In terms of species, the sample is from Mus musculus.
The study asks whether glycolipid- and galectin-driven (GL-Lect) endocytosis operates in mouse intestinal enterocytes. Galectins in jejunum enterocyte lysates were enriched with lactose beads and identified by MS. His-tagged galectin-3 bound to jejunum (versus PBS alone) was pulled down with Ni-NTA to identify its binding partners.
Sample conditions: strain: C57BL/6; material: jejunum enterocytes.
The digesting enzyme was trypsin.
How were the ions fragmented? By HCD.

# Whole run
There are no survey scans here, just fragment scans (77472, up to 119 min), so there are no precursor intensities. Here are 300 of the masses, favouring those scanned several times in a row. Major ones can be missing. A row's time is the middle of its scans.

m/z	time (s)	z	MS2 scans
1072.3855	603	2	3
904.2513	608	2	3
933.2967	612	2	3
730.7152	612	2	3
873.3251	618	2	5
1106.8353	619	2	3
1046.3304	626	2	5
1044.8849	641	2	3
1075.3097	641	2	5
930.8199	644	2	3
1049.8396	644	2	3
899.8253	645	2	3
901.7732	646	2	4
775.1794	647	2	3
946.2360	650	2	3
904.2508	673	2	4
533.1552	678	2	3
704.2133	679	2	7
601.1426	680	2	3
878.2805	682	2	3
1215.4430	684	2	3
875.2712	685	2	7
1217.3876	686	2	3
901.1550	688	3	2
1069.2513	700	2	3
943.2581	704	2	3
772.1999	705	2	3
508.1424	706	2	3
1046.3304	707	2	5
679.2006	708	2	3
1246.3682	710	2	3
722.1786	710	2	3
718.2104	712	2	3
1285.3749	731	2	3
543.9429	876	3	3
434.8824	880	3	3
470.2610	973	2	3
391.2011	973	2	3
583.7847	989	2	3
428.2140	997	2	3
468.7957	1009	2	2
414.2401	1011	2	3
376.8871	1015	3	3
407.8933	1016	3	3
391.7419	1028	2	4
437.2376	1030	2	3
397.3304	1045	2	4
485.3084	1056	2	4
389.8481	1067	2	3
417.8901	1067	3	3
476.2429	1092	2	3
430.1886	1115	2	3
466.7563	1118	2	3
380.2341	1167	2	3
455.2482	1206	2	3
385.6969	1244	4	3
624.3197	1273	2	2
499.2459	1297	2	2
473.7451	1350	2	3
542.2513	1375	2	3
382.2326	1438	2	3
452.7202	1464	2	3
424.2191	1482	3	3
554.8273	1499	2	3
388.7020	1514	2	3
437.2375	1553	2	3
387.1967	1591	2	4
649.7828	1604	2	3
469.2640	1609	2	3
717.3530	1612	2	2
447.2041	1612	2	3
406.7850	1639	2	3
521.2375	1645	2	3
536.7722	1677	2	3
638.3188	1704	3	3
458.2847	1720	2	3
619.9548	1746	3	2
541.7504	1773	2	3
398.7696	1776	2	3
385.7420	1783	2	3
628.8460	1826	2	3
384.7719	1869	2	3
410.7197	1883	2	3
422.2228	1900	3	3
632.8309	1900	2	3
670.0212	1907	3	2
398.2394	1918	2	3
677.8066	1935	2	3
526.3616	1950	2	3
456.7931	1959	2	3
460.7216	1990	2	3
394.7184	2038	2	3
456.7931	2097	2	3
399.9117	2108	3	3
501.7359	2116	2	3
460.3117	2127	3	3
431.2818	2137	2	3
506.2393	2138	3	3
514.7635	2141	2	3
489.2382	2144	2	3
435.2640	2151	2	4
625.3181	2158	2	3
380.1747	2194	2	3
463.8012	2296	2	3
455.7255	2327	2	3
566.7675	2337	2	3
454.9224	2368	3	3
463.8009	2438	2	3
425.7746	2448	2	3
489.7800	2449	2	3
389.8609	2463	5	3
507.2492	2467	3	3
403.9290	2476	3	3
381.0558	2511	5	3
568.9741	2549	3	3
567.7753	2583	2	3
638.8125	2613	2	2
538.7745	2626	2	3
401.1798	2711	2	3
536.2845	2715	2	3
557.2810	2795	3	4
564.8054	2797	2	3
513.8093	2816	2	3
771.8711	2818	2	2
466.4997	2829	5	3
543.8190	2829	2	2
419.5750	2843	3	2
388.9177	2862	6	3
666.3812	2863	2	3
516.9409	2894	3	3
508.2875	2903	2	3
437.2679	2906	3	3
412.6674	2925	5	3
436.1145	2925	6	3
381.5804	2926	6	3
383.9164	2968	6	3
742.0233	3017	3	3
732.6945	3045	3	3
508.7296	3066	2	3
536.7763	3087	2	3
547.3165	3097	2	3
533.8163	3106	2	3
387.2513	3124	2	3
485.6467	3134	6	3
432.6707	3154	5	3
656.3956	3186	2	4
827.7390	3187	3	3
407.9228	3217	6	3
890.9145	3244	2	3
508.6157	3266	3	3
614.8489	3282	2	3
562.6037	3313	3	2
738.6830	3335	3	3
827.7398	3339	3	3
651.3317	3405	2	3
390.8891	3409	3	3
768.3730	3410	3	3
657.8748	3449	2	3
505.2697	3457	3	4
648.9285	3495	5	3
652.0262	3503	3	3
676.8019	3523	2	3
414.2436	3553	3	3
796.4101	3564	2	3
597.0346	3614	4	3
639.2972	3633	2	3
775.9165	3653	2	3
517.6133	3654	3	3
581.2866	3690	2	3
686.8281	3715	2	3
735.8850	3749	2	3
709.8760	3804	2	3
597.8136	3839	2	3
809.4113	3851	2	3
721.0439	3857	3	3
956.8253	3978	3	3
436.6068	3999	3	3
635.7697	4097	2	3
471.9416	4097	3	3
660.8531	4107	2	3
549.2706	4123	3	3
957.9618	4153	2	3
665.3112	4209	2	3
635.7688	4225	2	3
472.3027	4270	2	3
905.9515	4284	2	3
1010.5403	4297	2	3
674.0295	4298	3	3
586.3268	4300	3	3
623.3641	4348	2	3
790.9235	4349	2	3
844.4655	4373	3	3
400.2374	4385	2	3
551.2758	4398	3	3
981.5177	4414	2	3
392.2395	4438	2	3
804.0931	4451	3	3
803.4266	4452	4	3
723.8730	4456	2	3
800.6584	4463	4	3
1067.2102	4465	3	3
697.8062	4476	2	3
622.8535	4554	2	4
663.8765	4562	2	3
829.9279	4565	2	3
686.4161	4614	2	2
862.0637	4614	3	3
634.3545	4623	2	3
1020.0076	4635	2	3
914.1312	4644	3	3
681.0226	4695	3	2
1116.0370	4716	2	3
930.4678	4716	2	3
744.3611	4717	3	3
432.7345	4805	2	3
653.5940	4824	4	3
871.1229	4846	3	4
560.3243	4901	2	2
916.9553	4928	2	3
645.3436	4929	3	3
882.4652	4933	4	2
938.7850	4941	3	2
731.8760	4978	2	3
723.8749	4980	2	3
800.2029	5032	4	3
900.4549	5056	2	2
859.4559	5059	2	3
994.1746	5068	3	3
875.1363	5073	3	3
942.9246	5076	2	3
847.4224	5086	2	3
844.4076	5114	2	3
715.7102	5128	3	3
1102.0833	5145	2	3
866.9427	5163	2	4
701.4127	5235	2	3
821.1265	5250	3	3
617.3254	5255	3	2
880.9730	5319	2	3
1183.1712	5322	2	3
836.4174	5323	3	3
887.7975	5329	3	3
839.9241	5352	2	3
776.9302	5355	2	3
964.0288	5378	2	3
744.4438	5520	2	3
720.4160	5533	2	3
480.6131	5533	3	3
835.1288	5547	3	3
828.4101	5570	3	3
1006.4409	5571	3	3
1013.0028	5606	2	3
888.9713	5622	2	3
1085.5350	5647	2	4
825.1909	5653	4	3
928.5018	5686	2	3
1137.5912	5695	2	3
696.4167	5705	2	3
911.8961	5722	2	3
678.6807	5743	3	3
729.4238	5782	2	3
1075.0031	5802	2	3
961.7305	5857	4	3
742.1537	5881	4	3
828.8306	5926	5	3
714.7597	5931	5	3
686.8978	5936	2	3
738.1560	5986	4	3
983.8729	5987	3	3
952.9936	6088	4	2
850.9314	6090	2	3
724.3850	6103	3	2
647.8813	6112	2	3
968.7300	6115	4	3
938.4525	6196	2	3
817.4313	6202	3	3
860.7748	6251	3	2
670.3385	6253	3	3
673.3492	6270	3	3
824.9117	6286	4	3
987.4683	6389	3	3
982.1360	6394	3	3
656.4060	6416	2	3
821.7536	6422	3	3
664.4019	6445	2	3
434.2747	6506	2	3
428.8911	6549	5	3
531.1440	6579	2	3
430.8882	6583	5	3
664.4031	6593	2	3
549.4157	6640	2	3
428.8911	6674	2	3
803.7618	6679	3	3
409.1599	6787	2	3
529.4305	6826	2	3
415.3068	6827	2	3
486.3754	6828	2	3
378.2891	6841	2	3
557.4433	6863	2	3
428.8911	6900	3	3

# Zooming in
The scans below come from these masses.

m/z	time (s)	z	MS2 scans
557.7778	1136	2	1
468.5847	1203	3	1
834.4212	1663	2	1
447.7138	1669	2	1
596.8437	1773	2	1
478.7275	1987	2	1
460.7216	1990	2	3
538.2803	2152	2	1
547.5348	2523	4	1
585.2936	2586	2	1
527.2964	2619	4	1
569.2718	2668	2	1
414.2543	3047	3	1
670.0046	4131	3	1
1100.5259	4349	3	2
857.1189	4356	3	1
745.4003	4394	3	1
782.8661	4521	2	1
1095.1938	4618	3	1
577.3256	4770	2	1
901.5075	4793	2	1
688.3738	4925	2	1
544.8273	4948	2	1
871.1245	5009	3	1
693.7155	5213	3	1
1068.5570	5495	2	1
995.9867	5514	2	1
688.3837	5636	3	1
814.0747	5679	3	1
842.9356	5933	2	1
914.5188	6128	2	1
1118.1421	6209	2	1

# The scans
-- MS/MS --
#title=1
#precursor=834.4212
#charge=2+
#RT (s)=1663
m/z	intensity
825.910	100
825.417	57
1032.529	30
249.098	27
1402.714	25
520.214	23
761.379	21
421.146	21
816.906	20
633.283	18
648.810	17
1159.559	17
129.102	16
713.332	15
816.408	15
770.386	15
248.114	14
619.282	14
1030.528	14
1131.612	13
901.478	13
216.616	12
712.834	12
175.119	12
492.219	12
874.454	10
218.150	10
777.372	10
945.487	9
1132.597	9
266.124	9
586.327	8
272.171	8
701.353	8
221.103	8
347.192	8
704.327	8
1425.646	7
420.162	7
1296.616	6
Likeliest peptide: QHGDVVSAIKGGGDEAK
Posterior probability: 99%
Alternative assignments: -
Peak labels: 825.910 parent-NH3^2+; 825.417 parent-H2O^2+; 1032.529 y(11); 249.098 b(2)-NH3; 1402.714 y(15); 520.214 b(5)-NH3; 761.379 y(8); 421.146 b(4)-NH3; 633.283 y(7); 129.102 y(1)-H2O; 770.386 y(16)^2+; 248.114 b(2)-H2O; 619.282 b(6)-NH3; 874.454 y(9); 218.150 y(2); 945.487 y(10); 266.124 b(2); 347.192 y(3); 420.162 b(4)-H2O

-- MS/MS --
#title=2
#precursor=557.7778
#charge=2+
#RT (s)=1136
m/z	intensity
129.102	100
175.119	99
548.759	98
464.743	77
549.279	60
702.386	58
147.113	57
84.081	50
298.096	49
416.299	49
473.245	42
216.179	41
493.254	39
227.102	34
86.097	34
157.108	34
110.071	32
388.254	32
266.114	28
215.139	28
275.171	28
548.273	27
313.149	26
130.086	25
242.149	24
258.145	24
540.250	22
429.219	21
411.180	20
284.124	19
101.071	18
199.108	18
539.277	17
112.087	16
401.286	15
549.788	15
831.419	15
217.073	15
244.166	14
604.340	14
Likeliest peptide: EGPEGNDIRK
Posterior probability: 99%
Alternative assignments: -
Peak labels: 129.102 y(1)-H2O; 548.759 parent-H2O^2+; 464.743 y(8)^2+; 702.386 y(6); 147.113 y(1); 84.081 imm K-NH3; 416.299 y(3); 493.254 y(9)^2+; 86.097 imm L/I; 266.114 b(3)-H2O; 130.086 y(1)-NH3; 284.124 b(3); 112.087 imm R-NH3; 831.419 y(7)

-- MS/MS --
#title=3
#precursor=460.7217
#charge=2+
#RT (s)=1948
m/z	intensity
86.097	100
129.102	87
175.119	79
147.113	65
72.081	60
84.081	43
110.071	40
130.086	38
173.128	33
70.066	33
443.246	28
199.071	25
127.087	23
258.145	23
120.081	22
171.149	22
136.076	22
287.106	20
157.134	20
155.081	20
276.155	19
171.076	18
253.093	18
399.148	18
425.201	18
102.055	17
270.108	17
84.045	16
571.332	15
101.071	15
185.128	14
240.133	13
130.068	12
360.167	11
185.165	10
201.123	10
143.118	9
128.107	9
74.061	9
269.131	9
Likeliest peptide: [+26.0157]-AGDEFVEK
Posterior probability: 85%
Alternative assignments: something else, 15%
Peak labels: 129.102 y(1)-H2O; 147.113 y(1); 72.081 imm V; 84.081 imm K-NH3; 130.086 y(1)-NH3; 70.066 a(1); 127.087 a(2); 258.145 y(2)-H2O; 120.081 imm F; 155.081 b(2); 276.155 y(2); 399.148 b(4); 102.055 imm E; 270.108 b(3); 84.045 imm E-H2O

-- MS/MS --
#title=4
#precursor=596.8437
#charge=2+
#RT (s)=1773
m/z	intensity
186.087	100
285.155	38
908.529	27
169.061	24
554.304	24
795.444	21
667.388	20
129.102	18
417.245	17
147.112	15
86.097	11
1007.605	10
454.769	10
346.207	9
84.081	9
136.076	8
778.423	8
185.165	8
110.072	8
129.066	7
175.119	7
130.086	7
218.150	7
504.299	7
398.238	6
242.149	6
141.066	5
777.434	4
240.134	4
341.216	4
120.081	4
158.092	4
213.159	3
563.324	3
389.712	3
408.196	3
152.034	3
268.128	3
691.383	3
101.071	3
Likeliest peptide: GQVLQLHAGAAK
Posterior probability: 99%
Alternative assignments: -
Peak labels: 186.087 b(2); 285.155 b(3); 908.529 y(9); 169.061 b(2)-NH3; 554.304 y(6); 795.444 y(8); 667.388 y(7); 129.102 y(1)-H2O; 417.245 y(5); 147.112 y(1); 86.097 imm L/I; 1007.605 y(10); 454.769 y(9)^2+; 346.207 y(4); 84.081 imm K-NH3; 778.423 y(8)-NH3; 185.165 internal VL-CO; 110.072 imm H; 129.066 internal AG; 130.086 y(1)-NH3; 218.150 y(2); 504.299 y(10)^2+; 398.238 b(4); 242.149 internal LQ; 341.216 internal QVL; 158.092 a(2); 213.159 internal VL; 389.712 y(8)-NH3^2+; 268.128 b(3)-NH3; 101.071 imm Q

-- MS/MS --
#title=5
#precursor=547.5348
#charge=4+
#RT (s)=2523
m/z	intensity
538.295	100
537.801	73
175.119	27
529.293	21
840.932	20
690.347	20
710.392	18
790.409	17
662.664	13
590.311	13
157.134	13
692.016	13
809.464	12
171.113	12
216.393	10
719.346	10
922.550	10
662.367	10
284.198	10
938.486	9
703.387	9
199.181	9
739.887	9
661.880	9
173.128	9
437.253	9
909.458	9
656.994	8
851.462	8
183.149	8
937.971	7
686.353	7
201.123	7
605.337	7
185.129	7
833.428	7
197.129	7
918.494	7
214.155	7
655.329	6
Likeliest peptide: LAQGHTTVAELTQREDVYR
Posterior probability: 99%
Alternative assignments: -
Peak labels: 175.119 y(1); 840.932 y(14)^2+; 690.347 y(11)^2+; 790.409 y(13)^2+; 590.311 y(9)^2+; 157.134 a(2); 692.016 y(18)^3+; 739.887 y(12)^2+; 437.253 y(3); 909.458 y(15)^2+; 937.971 y(16)^2+; 185.129 b(2)

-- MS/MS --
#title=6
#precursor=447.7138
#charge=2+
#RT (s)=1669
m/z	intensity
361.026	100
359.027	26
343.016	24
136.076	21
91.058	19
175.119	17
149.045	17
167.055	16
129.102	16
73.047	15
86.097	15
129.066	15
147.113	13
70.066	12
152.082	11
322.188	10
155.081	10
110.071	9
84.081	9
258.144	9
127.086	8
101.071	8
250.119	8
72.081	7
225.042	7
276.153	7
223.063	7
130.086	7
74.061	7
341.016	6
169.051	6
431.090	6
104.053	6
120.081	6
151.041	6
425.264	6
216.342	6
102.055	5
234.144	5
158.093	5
Against scan 3, this peptide measures about 26.02 Da lighter. Shared peaks include that scan's y(1) and y(2). Moved by the same mass: that scan's b(2) to 129.066.
Likeliest peptide: AGDEFVEK
Posterior probability: 90%
Alternative assignments: -
Peak labels: 129.102 y(1)-H2O; 129.066 b(2); 147.113 y(1); 84.081 imm K-NH3; 258.144 y(2)-H2O; 101.071 a(2); 72.081 imm V; 276.153 y(2); 130.086 y(1)-NH3; 120.081 imm F; 102.055 imm E

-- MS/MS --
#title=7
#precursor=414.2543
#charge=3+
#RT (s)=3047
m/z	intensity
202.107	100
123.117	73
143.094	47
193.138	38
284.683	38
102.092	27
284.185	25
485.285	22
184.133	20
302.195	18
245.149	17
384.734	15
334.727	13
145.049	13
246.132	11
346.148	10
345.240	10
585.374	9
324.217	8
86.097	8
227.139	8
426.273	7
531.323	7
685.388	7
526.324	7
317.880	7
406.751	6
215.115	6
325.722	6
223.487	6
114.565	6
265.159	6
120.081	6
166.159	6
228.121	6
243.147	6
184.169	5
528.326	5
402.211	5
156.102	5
Likeliest peptide: GRVINVASVLGR
Posterior probability: 60%
Alternative assignments: something else, 40%
Peak labels: 86.097 imm L/I; 531.323 y(5); 215.115 y(2)-NH3

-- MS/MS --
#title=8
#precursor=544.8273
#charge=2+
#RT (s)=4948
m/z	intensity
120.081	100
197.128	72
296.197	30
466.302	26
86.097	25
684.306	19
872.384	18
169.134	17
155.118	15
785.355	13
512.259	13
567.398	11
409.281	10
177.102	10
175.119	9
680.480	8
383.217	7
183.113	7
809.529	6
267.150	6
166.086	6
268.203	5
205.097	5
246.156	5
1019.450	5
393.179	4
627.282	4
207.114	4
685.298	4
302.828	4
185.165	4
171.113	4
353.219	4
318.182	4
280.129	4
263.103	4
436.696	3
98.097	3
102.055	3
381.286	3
Likeliest peptide: RILALLENF
Posterior probability: 99%
Alternative assignments: -
Peak labels: 120.081 imm F; 86.097 imm L/I; 567.398 b(5); 680.480 b(6); 809.529 b(7); 166.086 y(1); 280.129 y(2); 263.103 y(2)-NH3; 102.055 imm E

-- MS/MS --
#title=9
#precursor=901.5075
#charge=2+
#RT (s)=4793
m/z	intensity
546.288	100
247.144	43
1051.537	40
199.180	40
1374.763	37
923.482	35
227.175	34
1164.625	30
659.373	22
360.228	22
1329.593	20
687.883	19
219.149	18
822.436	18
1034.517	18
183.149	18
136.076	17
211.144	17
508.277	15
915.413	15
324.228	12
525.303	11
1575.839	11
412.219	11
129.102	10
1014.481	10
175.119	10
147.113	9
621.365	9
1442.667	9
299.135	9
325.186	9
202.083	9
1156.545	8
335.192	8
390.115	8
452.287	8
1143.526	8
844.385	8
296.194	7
Likeliest peptide: LLSNPLLQTYLPNSTK
Posterior probability: 99%
Alternative assignments: -
Peak labels: 546.288 y(5); 1051.537 y(9); 199.180 a(2); 1374.763 y(12); 923.482 y(8); 227.175 b(2); 1164.625 y(10); 659.373 y(6); 687.883 y(12)^2+; 822.436 y(7); 1034.517 y(9)-NH3; 183.149 internal PL-CO; 136.076 imm Y; 211.144 internal PL; 508.277 b(5)-NH3; 324.228 internal PLL; 525.303 b(5); 1575.839 y(14); 412.219 internal LSNP; 129.102 y(1)-H2O; 147.113 y(1); 621.365 b(6)-NH3; 299.135 internal SNP; 325.186 internal NPL; 202.083 internal SN; 335.192 y(3); 452.287 internal PLLQ; 296.194 b(3)-H2O

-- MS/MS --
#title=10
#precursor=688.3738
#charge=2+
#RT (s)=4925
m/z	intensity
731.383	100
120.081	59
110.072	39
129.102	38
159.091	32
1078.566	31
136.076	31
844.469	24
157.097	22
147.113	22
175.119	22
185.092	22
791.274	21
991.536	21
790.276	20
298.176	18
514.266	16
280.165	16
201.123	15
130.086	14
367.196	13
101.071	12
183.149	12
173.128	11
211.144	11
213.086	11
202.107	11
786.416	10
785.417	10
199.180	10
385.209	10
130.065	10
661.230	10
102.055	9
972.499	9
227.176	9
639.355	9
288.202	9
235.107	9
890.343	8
Likeliest peptide: SPLSFIPFSAGPR
Posterior probability: 99%
Alternative assignments: -
Peak labels: 731.383 y(7); 120.081 imm F; 1078.566 y(10); 844.469 y(8); 157.097 a(2); 175.119 y(1); 185.092 b(2); 991.536 y(9); 298.176 b(3); 514.266 b(5)-H2O; 280.165 b(3)-H2O; 201.123 internal LS; 367.196 b(4)-H2O; 183.149 internal PL-CO; 173.128 internal LS-CO; 211.144 internal PL; 385.209 b(4); 235.107 internal SF

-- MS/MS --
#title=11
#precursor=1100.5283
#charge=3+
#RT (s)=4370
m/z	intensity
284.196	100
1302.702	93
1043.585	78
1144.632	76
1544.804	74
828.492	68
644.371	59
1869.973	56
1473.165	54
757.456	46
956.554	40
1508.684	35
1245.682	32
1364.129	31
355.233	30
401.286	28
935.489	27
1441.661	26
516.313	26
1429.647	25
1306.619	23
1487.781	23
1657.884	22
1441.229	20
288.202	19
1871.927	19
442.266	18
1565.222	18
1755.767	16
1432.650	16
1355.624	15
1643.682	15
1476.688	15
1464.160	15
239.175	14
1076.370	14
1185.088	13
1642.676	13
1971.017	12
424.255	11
Likeliest peptide: AVLASMDNENM[+15.9949]HTPDIGGQGTTSQAIQDIIR
Posterior probability: 99%
Alternative assignments: -
Peak labels: 284.196 b(3); 1302.702 y(12); 1043.585 y(9); 1144.632 y(10); 1544.804 y(15); 828.492 y(7); 644.371 y(5); 1869.973 y(18); 1473.165 y(27)^2+; 757.456 y(6); 956.554 y(8); 1508.684 y(28)^2+; 1245.682 y(11); 1364.129 y(25)^2+; 355.233 b(4); 401.286 y(3); 935.489 y(18)^2+; 516.313 y(4); 1429.647 y(26)^2+; 1306.619 y(24)^2+; 1487.781 y(14); 1657.884 y(16); 288.202 y(2); 442.266 b(5); 1565.222 y(29)^2+; 1755.767 b(16); 1355.624 y(25)-NH3^2+; 1643.682 b(15) 13C; 1476.688 y(28)-CH4SO^2+; 1464.160 y(27)-H2O^2+; 1185.088 y(22)^2+; 1642.676 b(15); 1971.017 y(19); 424.255 b(5)-H2O

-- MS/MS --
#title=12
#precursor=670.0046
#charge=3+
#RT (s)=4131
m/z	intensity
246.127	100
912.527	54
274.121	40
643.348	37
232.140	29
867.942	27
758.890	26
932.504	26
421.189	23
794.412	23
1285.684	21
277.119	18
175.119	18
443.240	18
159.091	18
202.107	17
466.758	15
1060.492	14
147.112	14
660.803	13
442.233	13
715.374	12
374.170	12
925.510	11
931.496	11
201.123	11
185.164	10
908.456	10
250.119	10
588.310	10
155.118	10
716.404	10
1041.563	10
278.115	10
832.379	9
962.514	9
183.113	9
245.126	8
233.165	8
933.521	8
Likeliest peptide: C[+57.0215]LFASGSPFEPVKLQDGR
Posterior probability: 99%
Alternative assignments: -
Peak labels: 246.127 a(2); 912.527 y(8); 274.121 b(2); 643.348 y(11)^2+; 232.140 y(2); 867.942 y(16)^2+; 758.890 y(14)^2+; 421.189 b(3); 794.412 y(15)^2+; 1285.684 y(11); 277.119 internal FE; 175.119 y(1); 715.374 y(13)^2+; 374.170 internal PFE; 588.310 y(5); 716.404 y(6); 1041.563 y(9); 245.126 internal PF

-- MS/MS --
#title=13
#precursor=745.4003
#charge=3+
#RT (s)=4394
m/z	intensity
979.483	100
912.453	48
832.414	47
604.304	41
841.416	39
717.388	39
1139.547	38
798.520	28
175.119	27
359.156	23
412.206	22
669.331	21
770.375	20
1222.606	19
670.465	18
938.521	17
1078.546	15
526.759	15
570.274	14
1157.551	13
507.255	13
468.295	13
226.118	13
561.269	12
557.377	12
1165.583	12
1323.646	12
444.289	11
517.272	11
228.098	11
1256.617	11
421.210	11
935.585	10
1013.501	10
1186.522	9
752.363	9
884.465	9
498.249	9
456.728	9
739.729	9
Likeliest peptide: KDDPQSITADDLHQLLVVAR
Posterior probability: 90%
Alternative assignments: -
Peak labels: 717.388 y(13)-NH3^2+; 798.520 y(7); 175.119 y(1); 359.156 b(3); 670.465 y(6); 938.521 y(17)^2+; 468.295 y(8)^2+; 226.118 b(2)-H2O; 557.377 y(5); 444.289 y(4); 935.585 y(8); 1186.522 b(11); 739.729 parent-NH3^3+

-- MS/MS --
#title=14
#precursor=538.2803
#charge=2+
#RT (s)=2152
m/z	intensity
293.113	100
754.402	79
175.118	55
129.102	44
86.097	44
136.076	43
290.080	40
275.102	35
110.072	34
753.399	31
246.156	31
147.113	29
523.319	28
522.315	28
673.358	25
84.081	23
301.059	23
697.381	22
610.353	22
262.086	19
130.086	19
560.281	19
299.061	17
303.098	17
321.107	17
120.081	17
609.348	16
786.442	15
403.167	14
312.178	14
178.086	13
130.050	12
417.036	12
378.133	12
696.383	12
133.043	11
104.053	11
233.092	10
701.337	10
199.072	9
Likeliest peptide: unidentified

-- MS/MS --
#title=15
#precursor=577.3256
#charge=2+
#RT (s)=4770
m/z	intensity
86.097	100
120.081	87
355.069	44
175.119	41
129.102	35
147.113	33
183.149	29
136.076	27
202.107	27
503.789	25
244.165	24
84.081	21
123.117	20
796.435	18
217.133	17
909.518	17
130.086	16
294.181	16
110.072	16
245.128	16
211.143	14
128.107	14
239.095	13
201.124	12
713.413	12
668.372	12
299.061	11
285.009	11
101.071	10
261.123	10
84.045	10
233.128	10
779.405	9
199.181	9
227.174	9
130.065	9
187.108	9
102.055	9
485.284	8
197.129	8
Likeliest peptide: FPLQFQVFK
Posterior probability: 99%
Alternative assignments: -
Peak labels: 86.097 imm L/I; 120.081 imm F; 129.102 y(1)-H2O; 147.113 y(1); 183.149 internal PL-CO; 503.789 y(8)^2+; 84.081 imm K-NH3; 796.435 y(6); 217.133 a(2); 909.518 y(7); 130.086 y(1)-NH3; 294.181 y(2); 245.128 b(2); 211.143 internal PL; 668.372 y(5); 101.071 imm Q; 84.045 imm Q-NH3; 779.405 y(6)-NH3

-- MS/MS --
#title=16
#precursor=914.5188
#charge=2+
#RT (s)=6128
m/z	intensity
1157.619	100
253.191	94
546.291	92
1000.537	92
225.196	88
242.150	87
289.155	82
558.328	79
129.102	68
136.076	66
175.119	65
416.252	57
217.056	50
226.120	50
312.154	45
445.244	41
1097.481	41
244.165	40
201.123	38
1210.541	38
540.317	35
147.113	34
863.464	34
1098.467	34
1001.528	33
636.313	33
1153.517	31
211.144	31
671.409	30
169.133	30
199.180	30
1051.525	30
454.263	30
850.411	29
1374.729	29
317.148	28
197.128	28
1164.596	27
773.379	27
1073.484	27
Likeliest peptide: [+26.0157]-LLSNPLLQTYLPNSTK
Posterior probability: 40%
Alternative assignments: something else, 60%
Peak labels: 253.191 b(2); 546.291 y(5); 225.196 a(2); 129.102 y(1)-H2O; 136.076 imm Y; 147.113 y(1); 1051.525 y(9); 454.263 b(4)

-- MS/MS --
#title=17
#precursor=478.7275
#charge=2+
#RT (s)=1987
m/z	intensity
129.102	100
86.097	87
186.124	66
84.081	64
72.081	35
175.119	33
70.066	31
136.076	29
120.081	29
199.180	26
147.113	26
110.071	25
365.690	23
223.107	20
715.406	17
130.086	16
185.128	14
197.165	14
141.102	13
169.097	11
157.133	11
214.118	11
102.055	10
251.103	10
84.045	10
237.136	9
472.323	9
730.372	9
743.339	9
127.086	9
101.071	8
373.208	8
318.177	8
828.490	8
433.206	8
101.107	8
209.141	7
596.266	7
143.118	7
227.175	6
Likeliest peptide: NVFYDNGK
Posterior probability: 99%
Alternative assignments: -
Peak labels: 129.102 y(1)-H2O; 186.124 a(2); 84.081 imm K-NH3; 72.081 imm V; 136.076 imm Y; 120.081 imm F; 147.113 y(1); 130.086 y(1)-NH3; 214.118 b(2); 743.339 y(6); 318.177 y(3); 433.206 y(4); 101.107 imm K; 596.266 y(5)

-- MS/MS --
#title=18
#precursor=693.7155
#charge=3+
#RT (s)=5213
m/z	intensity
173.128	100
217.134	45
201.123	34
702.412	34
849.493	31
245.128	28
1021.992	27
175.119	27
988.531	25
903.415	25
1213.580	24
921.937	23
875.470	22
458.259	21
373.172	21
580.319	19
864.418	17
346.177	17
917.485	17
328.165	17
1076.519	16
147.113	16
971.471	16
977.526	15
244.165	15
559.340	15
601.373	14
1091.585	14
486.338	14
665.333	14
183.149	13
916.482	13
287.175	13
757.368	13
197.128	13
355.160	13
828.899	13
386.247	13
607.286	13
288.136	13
Likeliest peptide: LKEM[+15.9949]FPIINQFTDVLVR
Posterior probability: 99%
Alternative assignments: -
Peak labels: 702.412 y(6); 849.493 y(7); 175.119 y(1); 875.470 b(7); 977.526 y(8); 601.373 y(5); 1091.585 y(9); 486.338 y(4); 665.333 b(5)

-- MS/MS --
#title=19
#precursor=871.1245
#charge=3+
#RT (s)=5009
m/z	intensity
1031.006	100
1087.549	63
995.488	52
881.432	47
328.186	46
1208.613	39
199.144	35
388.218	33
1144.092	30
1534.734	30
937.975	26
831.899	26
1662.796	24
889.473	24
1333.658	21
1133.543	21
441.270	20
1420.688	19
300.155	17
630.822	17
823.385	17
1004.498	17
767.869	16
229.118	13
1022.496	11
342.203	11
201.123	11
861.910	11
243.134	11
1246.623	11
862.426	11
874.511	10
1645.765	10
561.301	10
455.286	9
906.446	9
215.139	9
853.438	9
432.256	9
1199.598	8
Likeliest peptide: [+42.0106]-HFILTHDPSLGIYNSPYIIPGSK
Posterior probability: 25%
Alternative assignments: DILLSGYFFWGNTNLVKNPGSLR, 20%; something else, 55%
Peak labels, taking the likeliest candidate: 388.218 y(4); 630.822 b(11)^2+; 874.511 y(8); 906.446 b(7)

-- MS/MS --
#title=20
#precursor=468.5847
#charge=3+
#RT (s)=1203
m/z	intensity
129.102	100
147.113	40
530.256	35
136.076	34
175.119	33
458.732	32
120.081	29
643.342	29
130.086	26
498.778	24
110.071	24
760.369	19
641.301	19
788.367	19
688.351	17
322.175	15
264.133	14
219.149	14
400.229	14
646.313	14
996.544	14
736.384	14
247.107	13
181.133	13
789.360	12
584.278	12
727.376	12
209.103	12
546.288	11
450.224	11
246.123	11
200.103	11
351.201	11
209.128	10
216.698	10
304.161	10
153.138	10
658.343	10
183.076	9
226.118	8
Likeliest peptide: AQAHPQLKPEER
Posterior probability: 99%
Alternative assignments: -
Peak labels: 530.256 y(4); 175.119 y(1); 498.778 y(8)^2+; 110.071 imm H; 996.544 y(8); 200.103 b(2); 304.161 y(2); 658.343 y(5); 183.076 b(2)-NH3

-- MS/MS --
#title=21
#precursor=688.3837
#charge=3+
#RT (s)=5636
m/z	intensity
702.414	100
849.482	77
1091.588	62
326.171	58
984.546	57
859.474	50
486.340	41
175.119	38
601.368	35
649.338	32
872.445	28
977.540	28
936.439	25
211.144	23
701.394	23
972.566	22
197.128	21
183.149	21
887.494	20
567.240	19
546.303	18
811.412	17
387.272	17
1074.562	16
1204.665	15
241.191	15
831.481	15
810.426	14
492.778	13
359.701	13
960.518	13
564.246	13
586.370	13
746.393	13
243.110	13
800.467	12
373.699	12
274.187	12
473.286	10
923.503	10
Against scan 18, this peptide measures about 16.00 Da lighter. The peaks in common include that scan's y(1), y(4), y(5), y(6), y(7), y(8) and y(9). Shifted by that mass: that scan's b(5) to 649.338, b(7) to 859.474.
Likeliest peptide: LKEMFPIINQFTDVLVR
Posterior probability: 99%
Alternative assignments: -
Peak labels: 702.414 y(6); 849.482 y(7); 1091.588 y(9); 859.474 b(7); 486.340 y(4); 175.119 y(1); 601.368 y(5); 649.338 b(5); 977.540 y(8); 211.144 internal PI; 972.566 b(8); 183.149 internal PI-CO; 387.272 y(3); 1074.562 y(9)-NH3; 1204.665 y(10); 831.481 a(7); 960.518 y(8)-NH3; 746.393 b(6); 243.110 internal NQ; 373.699 b(6)^2+; 274.187 y(2)

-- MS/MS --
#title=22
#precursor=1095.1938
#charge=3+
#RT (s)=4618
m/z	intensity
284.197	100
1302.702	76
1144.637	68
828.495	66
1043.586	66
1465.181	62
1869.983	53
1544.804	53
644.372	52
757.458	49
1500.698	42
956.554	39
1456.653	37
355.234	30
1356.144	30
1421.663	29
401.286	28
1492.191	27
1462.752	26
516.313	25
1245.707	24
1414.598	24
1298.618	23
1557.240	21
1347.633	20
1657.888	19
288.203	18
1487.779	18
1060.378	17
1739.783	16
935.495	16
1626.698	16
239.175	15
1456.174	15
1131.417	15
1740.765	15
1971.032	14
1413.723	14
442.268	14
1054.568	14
Compared with scan 11, the neutral mass is about 16.00 Da lighter. Shared peaks include scan 11's y(10), y(12), y(14), y(15), y(16), y(18), y(18)^2+ and y(19). Shifted by that mass, divided by the ion's charge: that scan's b(15) to 1626.698, b(16) to 1739.783, y(24)^2+ to 1298.618, y(25)^2+ to 1356.144, y(26)^2+ to 1421.663.
Likeliest peptide: AVLASMDNENMHTPDIGGQGTTSQAIQDIIR
Posterior probability: 99%
Alternative assignments: -
Peak labels: 284.197 b(3); 1302.702 y(12); 1144.637 y(10); 828.495 y(7); 1043.586 y(9); 1465.181 y(27)^2+; 1869.983 y(18); 1544.804 y(15); 644.372 y(5); 757.458 y(6); 1500.698 y(28)^2+; 956.554 y(8); 1456.653 y(27)-NH3^2+; 355.234 b(4); 1356.144 y(25)^2+; 1421.663 y(26)^2+; 401.286 y(3); 1492.191 y(28)-NH3^2+; 516.313 y(4); 1414.598 b(13); 1298.618 y(24)^2+; 1557.240 y(29)^2+; 1347.633 y(25)-NH3^2+; 1657.888 y(16); 288.203 y(2); 1487.779 y(14); 1739.783 b(16); 935.495 y(18)^2+; 1626.698 b(15); 1456.174 y(27)-H2O^2+; 1971.032 y(19); 1413.723 y(13)-NH3; 442.268 b(5)

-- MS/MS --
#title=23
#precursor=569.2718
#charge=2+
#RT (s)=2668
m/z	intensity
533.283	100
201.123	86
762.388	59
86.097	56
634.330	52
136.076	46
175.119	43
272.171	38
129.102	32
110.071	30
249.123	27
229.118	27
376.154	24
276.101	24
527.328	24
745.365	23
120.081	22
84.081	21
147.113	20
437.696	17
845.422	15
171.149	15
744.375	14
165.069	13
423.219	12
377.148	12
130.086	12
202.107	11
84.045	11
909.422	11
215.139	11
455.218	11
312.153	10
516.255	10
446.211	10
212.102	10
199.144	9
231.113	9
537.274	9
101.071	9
Likeliest peptide: DLM[+15.9949]QTPNFR
Posterior probability: 99%
Alternative assignments: -
Peak labels: 533.283 y(4); 201.123 a(2); 762.388 y(6); 86.097 imm L/I; 634.330 y(5); 175.119 y(1); 229.118 b(2); 376.154 b(3); 276.101 internal M[+15.9949]Q; 745.365 y(6)-NH3; 120.081 imm F; 845.422 y(7)-CH4SO; 744.375 y(6)-H2O; 423.219 y(7)-CH4SO^2+; 377.148 internal M[+15.9949]QT; 84.045 imm Q-NH3; 909.422 y(7); 455.218 y(7)^2+; 312.153 b(3)-CH4SO; 516.255 y(4)-NH3; 446.211 y(7)-H2O^2+; 212.102 internal PN; 537.274 parent-CH4SO^2+; 101.071 imm Q

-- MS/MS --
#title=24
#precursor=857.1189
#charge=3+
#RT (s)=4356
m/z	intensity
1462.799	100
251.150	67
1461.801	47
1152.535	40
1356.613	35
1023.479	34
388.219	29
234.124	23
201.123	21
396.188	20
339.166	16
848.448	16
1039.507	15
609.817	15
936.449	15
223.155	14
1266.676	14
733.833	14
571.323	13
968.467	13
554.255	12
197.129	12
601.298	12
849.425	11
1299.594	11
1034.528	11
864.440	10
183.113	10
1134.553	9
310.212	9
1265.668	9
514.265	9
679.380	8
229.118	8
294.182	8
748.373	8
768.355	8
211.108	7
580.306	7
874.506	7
Likeliest peptide: HFILTHDPSLGIYNSPYIIPGSK
Posterior probability: 55%
Alternative assignments: HIFLTHDPSLGIYNSPYIIPGSK, 5%; something else, 40%
Peak labels, taking the likeliest candidate: 388.219 y(4); 609.817 b(11)^2+; 864.440 b(7); 874.506 y(8)
Likely also present: LHPVILASIVDSYER, charge 2, m/z 856.47; its peaks: 251.150 b(2); 554.255 y(4); 768.355 y(6); 968.467 y(8); 1039.507 y(9); 1265.668 y(11); 1461.801 y(13)

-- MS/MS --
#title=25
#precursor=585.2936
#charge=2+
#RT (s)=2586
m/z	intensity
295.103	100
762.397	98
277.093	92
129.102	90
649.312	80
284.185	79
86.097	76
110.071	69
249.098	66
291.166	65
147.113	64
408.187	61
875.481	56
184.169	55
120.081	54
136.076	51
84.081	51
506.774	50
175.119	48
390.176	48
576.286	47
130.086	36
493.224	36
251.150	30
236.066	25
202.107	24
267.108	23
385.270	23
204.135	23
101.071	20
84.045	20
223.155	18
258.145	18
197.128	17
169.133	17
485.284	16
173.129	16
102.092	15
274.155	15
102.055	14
Likeliest peptide: YKYHGIC[+57.0215]TK
Posterior probability: 85%
Alternative assignments: something else, 15%
Peak labels: 762.397 b(6); 129.102 y(1)-H2O; 649.312 b(5); 86.097 imm L/I; 110.071 imm H; 147.113 y(1); 408.187 y(3); 136.076 imm Y; 84.081 imm K-NH3; 390.176 y(3)-H2O; 576.286 parent-H2O^2+; 130.086 y(1)-NH3; 274.155 b(2)-H2O

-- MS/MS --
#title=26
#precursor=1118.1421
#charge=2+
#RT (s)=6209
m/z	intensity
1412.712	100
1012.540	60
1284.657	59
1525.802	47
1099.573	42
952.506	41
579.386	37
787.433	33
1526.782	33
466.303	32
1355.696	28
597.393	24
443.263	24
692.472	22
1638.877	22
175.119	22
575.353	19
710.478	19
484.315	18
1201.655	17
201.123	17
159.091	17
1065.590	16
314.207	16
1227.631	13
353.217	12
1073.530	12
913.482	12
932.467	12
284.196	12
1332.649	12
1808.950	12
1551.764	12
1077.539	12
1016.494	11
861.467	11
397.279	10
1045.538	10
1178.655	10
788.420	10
Likeliest peptide: SILLGLLLGAGQSPQPDSSLIR
Posterior probability: 99%
Alternative assignments: -
Peak labels: 1412.712 y(14); 1012.540 y(9); 1284.657 y(12); 1525.802 y(15); 1099.573 y(10); 579.386 b(6)-H2O; 787.433 y(7); 466.303 b(5)-H2O; 1355.696 y(13); 597.393 b(6); 692.472 b(7)-H2O; 1638.877 y(16); 175.119 y(1); 575.353 y(5); 710.478 b(7); 484.315 b(5); 201.123 b(2); 314.207 b(3); 1227.631 y(11); 284.196 internal LLG; 397.279 internal ILLG

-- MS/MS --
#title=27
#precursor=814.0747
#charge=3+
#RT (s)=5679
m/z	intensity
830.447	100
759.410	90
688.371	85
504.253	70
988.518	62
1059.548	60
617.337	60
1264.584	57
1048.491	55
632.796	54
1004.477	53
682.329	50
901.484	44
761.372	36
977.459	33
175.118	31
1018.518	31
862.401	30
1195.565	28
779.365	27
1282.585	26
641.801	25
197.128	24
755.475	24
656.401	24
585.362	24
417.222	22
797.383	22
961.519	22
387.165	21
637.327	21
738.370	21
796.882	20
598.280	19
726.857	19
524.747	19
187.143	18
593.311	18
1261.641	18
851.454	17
Likeliest peptide: [+42.0106]-KNFESLSEAFSVASAAAALSQNR
Posterior probability: 50%
Alternative assignments: something else, 50%
Peak labels: 830.447 y(8); 759.410 y(7); 688.371 y(6); 504.253 y(4); 988.518 y(10); 1059.548 y(11); 617.337 y(5); 1264.584 b(11)-H2O; 1048.491 b(9); 632.796 b(11)-H2O^2+; 682.329 b(12)-H2O^2+; 901.484 y(9); 761.372 b(6); 977.459 b(8); 175.118 y(1); 1195.565 b(10); 1282.585 b(11); 641.801 b(11)^2+; 417.222 y(3); 797.383 b(15)-NH3^2+; 796.882 b(15)-H2O^2+; 598.280 b(10)^2+; 726.857 b(13)^2+; 524.747 b(9)^2+

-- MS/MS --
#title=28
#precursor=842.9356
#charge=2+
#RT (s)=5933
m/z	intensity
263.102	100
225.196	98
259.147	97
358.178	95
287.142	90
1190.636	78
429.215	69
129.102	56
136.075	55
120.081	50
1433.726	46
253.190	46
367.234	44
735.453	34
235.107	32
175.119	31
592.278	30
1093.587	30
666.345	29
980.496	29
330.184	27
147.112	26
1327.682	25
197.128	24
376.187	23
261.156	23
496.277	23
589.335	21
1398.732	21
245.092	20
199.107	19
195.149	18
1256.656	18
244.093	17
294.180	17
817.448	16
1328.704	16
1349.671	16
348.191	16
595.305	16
Likeliest peptide: [+42.0106]-MLAAYLYEVSQLKN
Posterior probability: 85%
Alternative assignments: something else, 15%
Peak labels: 259.147 a(2); 358.178 b(3); 287.142 b(2); 429.215 b(4); 136.075 imm Y; 235.107 internal AY; 592.278 b(5); 1093.587 y(9); 980.496 y(8); 330.184 a(3); 1327.682 y(11); 261.156 y(2); 589.335 y(5); 1398.732 y(12); 1256.656 y(10); 817.448 y(7); 348.191 internal AYL

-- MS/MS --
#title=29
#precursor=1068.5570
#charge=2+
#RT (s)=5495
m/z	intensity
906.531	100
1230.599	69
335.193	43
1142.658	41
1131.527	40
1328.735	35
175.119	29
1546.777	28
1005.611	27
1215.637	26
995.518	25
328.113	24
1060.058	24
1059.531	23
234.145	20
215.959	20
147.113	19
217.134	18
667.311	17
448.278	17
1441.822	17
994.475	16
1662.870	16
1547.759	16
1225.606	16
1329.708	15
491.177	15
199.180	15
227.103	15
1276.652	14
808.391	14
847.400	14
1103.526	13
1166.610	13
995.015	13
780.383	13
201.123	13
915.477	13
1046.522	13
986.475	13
Likeliest peptide: FPETGYLWHVPLTFITSK
Posterior probability: 99%
Alternative assignments: -
Peak labels: 906.531 y(8); 1230.599 b(10); 335.193 y(3); 1142.658 y(10); 1131.527 b(9); 1328.735 y(11); 995.518 b(17)^2+; 1060.058 parent-NH3^2+; 234.145 y(2); 147.113 y(1); 217.134 a(2); 448.278 y(4); 1441.822 y(12); 994.475 b(8); 227.103 internal PE; 808.391 b(7); 1103.526 a(9)

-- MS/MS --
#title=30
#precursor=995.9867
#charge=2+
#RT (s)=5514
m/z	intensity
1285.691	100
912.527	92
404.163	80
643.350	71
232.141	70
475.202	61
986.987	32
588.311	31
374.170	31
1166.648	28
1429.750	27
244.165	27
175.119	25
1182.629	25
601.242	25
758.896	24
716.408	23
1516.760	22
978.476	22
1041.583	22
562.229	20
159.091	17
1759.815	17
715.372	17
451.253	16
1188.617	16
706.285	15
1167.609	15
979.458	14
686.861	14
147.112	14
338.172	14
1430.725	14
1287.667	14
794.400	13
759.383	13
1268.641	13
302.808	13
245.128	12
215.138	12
Compared with scan 12, the neutral mass is about 17.03 Da lighter. Shared peaks include that scan's y(6), y(8), y(9), y(11), y(11)^2+, y(13)^2+, y(14)^2+ and y(15)^2+. Moved by the same mass: that scan's b(3) to 404.163.
Likeliest peptide: C[+39.9949]LFASGSPFEPVKLQDGR
Posterior probability: 70%
Alternative assignments: something else, 30%
Peak labels: 1285.691 y(11); 912.527 y(8); 404.163 b(3); 643.350 y(11)^2+; 232.141 y(2); 475.202 b(4); 986.987 parent-H2O^2+; 588.311 y(5); 374.170 internal PFE; 1429.750 y(13); 175.119 y(1); 601.242 b(6)-H2O; 758.896 y(14)^2+; 716.408 y(6); 1516.760 b(14); 1041.583 y(9); 562.229 b(5); 1759.815 b(16); 715.372 y(13)^2+; 1188.617 y(10); 706.285 b(7); 686.861 y(12)^2+; 794.400 y(15)^2+; 1268.641 y(11)-NH3; 245.128 internal PF

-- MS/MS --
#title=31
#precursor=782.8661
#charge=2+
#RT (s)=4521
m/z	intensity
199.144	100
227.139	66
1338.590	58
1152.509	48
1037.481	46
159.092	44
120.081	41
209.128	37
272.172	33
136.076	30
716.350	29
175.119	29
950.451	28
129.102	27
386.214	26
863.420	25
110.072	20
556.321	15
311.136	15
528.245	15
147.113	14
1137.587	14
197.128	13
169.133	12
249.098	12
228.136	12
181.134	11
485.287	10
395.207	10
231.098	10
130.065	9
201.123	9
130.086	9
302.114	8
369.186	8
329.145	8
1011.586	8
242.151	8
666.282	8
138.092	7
Likeliest peptide: [+26.0157]-VTWDSSFC[+57.0215]AVNPR
Posterior probability: 85%
Alternative assignments: something else, 15%
Peak labels: 199.144 a(2); 227.139 b(2); 1338.590 y(11); 1152.509 y(10); 1037.481 y(9); 159.092 imm W; 120.081 imm F; 209.128 b(2)-H2O; 272.172 y(2); 716.350 y(6); 175.119 y(1); 950.451 y(8); 386.214 y(3); 863.420 y(7); 556.321 y(5); 528.245 b(4); 485.287 y(4); 395.207 b(3)-H2O; 302.114 internal WD; 369.186 y(3)-NH3

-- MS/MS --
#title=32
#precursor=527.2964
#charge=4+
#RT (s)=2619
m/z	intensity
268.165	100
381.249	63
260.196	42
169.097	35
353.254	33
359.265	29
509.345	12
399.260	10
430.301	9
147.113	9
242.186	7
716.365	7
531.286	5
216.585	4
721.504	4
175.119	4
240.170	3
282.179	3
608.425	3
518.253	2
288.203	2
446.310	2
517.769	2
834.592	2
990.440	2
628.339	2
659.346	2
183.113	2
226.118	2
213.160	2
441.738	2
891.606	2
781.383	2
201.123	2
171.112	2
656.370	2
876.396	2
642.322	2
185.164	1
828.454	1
Likeliest peptide: KRPIILIGPQNC[+57.0215]GQNELR
Posterior probability: 90%
Alternative assignments: -
Peak labels: 716.365 y(6); 531.286 y(4); 721.504 b(6); 175.119 y(1); 608.425 b(5); 288.203 y(2); 446.310 b(8)^2+; 834.592 b(7); 990.440 y(8); 659.346 y(5); 891.606 b(8); 876.396 y(7); 642.322 y(5)-NH3

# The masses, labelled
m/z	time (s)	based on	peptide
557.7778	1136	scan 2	EGPEGNDIRK
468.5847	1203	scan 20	AQAHPQLKPEER
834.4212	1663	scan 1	QHGDVVSAIKGGGDEAK
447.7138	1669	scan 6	AGDEFVEK
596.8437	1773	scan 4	GQVLQLHAGAAK
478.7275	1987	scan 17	NVFYDNGK
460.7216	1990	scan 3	[+26.0157]-AGDEFVEK
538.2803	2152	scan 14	unlabelled
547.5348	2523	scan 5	LAQGHTTVAELTQREDVYR
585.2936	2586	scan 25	YKYHGIC[+57.0215]TK
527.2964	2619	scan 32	KRPIILIGPQNC[+57.0215]GQNELR
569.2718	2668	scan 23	DLM[+15.9949]QTPNFR
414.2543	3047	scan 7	GRVINVASVLGR (uncertain)
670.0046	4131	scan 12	C[+57.0215]LFASGSPFEPVKLQDGR
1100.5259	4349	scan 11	AVLASMDNENM[+15.9949]HTPDIGGQGTTSQAIQDIIR
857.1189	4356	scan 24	HFILTHDPSLGIYNSPYIIPGSK (uncertain)
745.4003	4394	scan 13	KDDPQSITADDLHQLLVVAR
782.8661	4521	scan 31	[+26.0157]-VTWDSSFC[+57.0215]AVNPR
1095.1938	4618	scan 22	AVLASMDNENMHTPDIGGQGTTSQAIQDIIR
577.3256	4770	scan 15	FPLQFQVFK
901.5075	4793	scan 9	LLSNPLLQTYLPNSTK
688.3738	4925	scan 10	SPLSFIPFSAGPR
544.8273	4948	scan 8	RILALLENF
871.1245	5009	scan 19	[+42.0106]-HFILTHDPSLGIYNSPYIIPGSK (only a guess)
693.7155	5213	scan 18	LKEM[+15.9949]FPIINQFTDVLVR
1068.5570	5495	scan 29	FPETGYLWHVPLTFITSK
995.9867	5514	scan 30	C[+39.9949]LFASGSPFEPVKLQDGR (uncertain)
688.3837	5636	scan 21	LKEMFPIINQFTDVLVR
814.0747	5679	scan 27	[+42.0106]-KNFESLSEAFSVASAAAALSQNR (uncertain)
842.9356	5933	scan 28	[+42.0106]-MLAAYLYEVSQLKN
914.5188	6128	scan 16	[+26.0157]-LLSNPLLQTYLPNSTK (only a guess)
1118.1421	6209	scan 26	SILLGLLLGAGQSPQPDSSLIR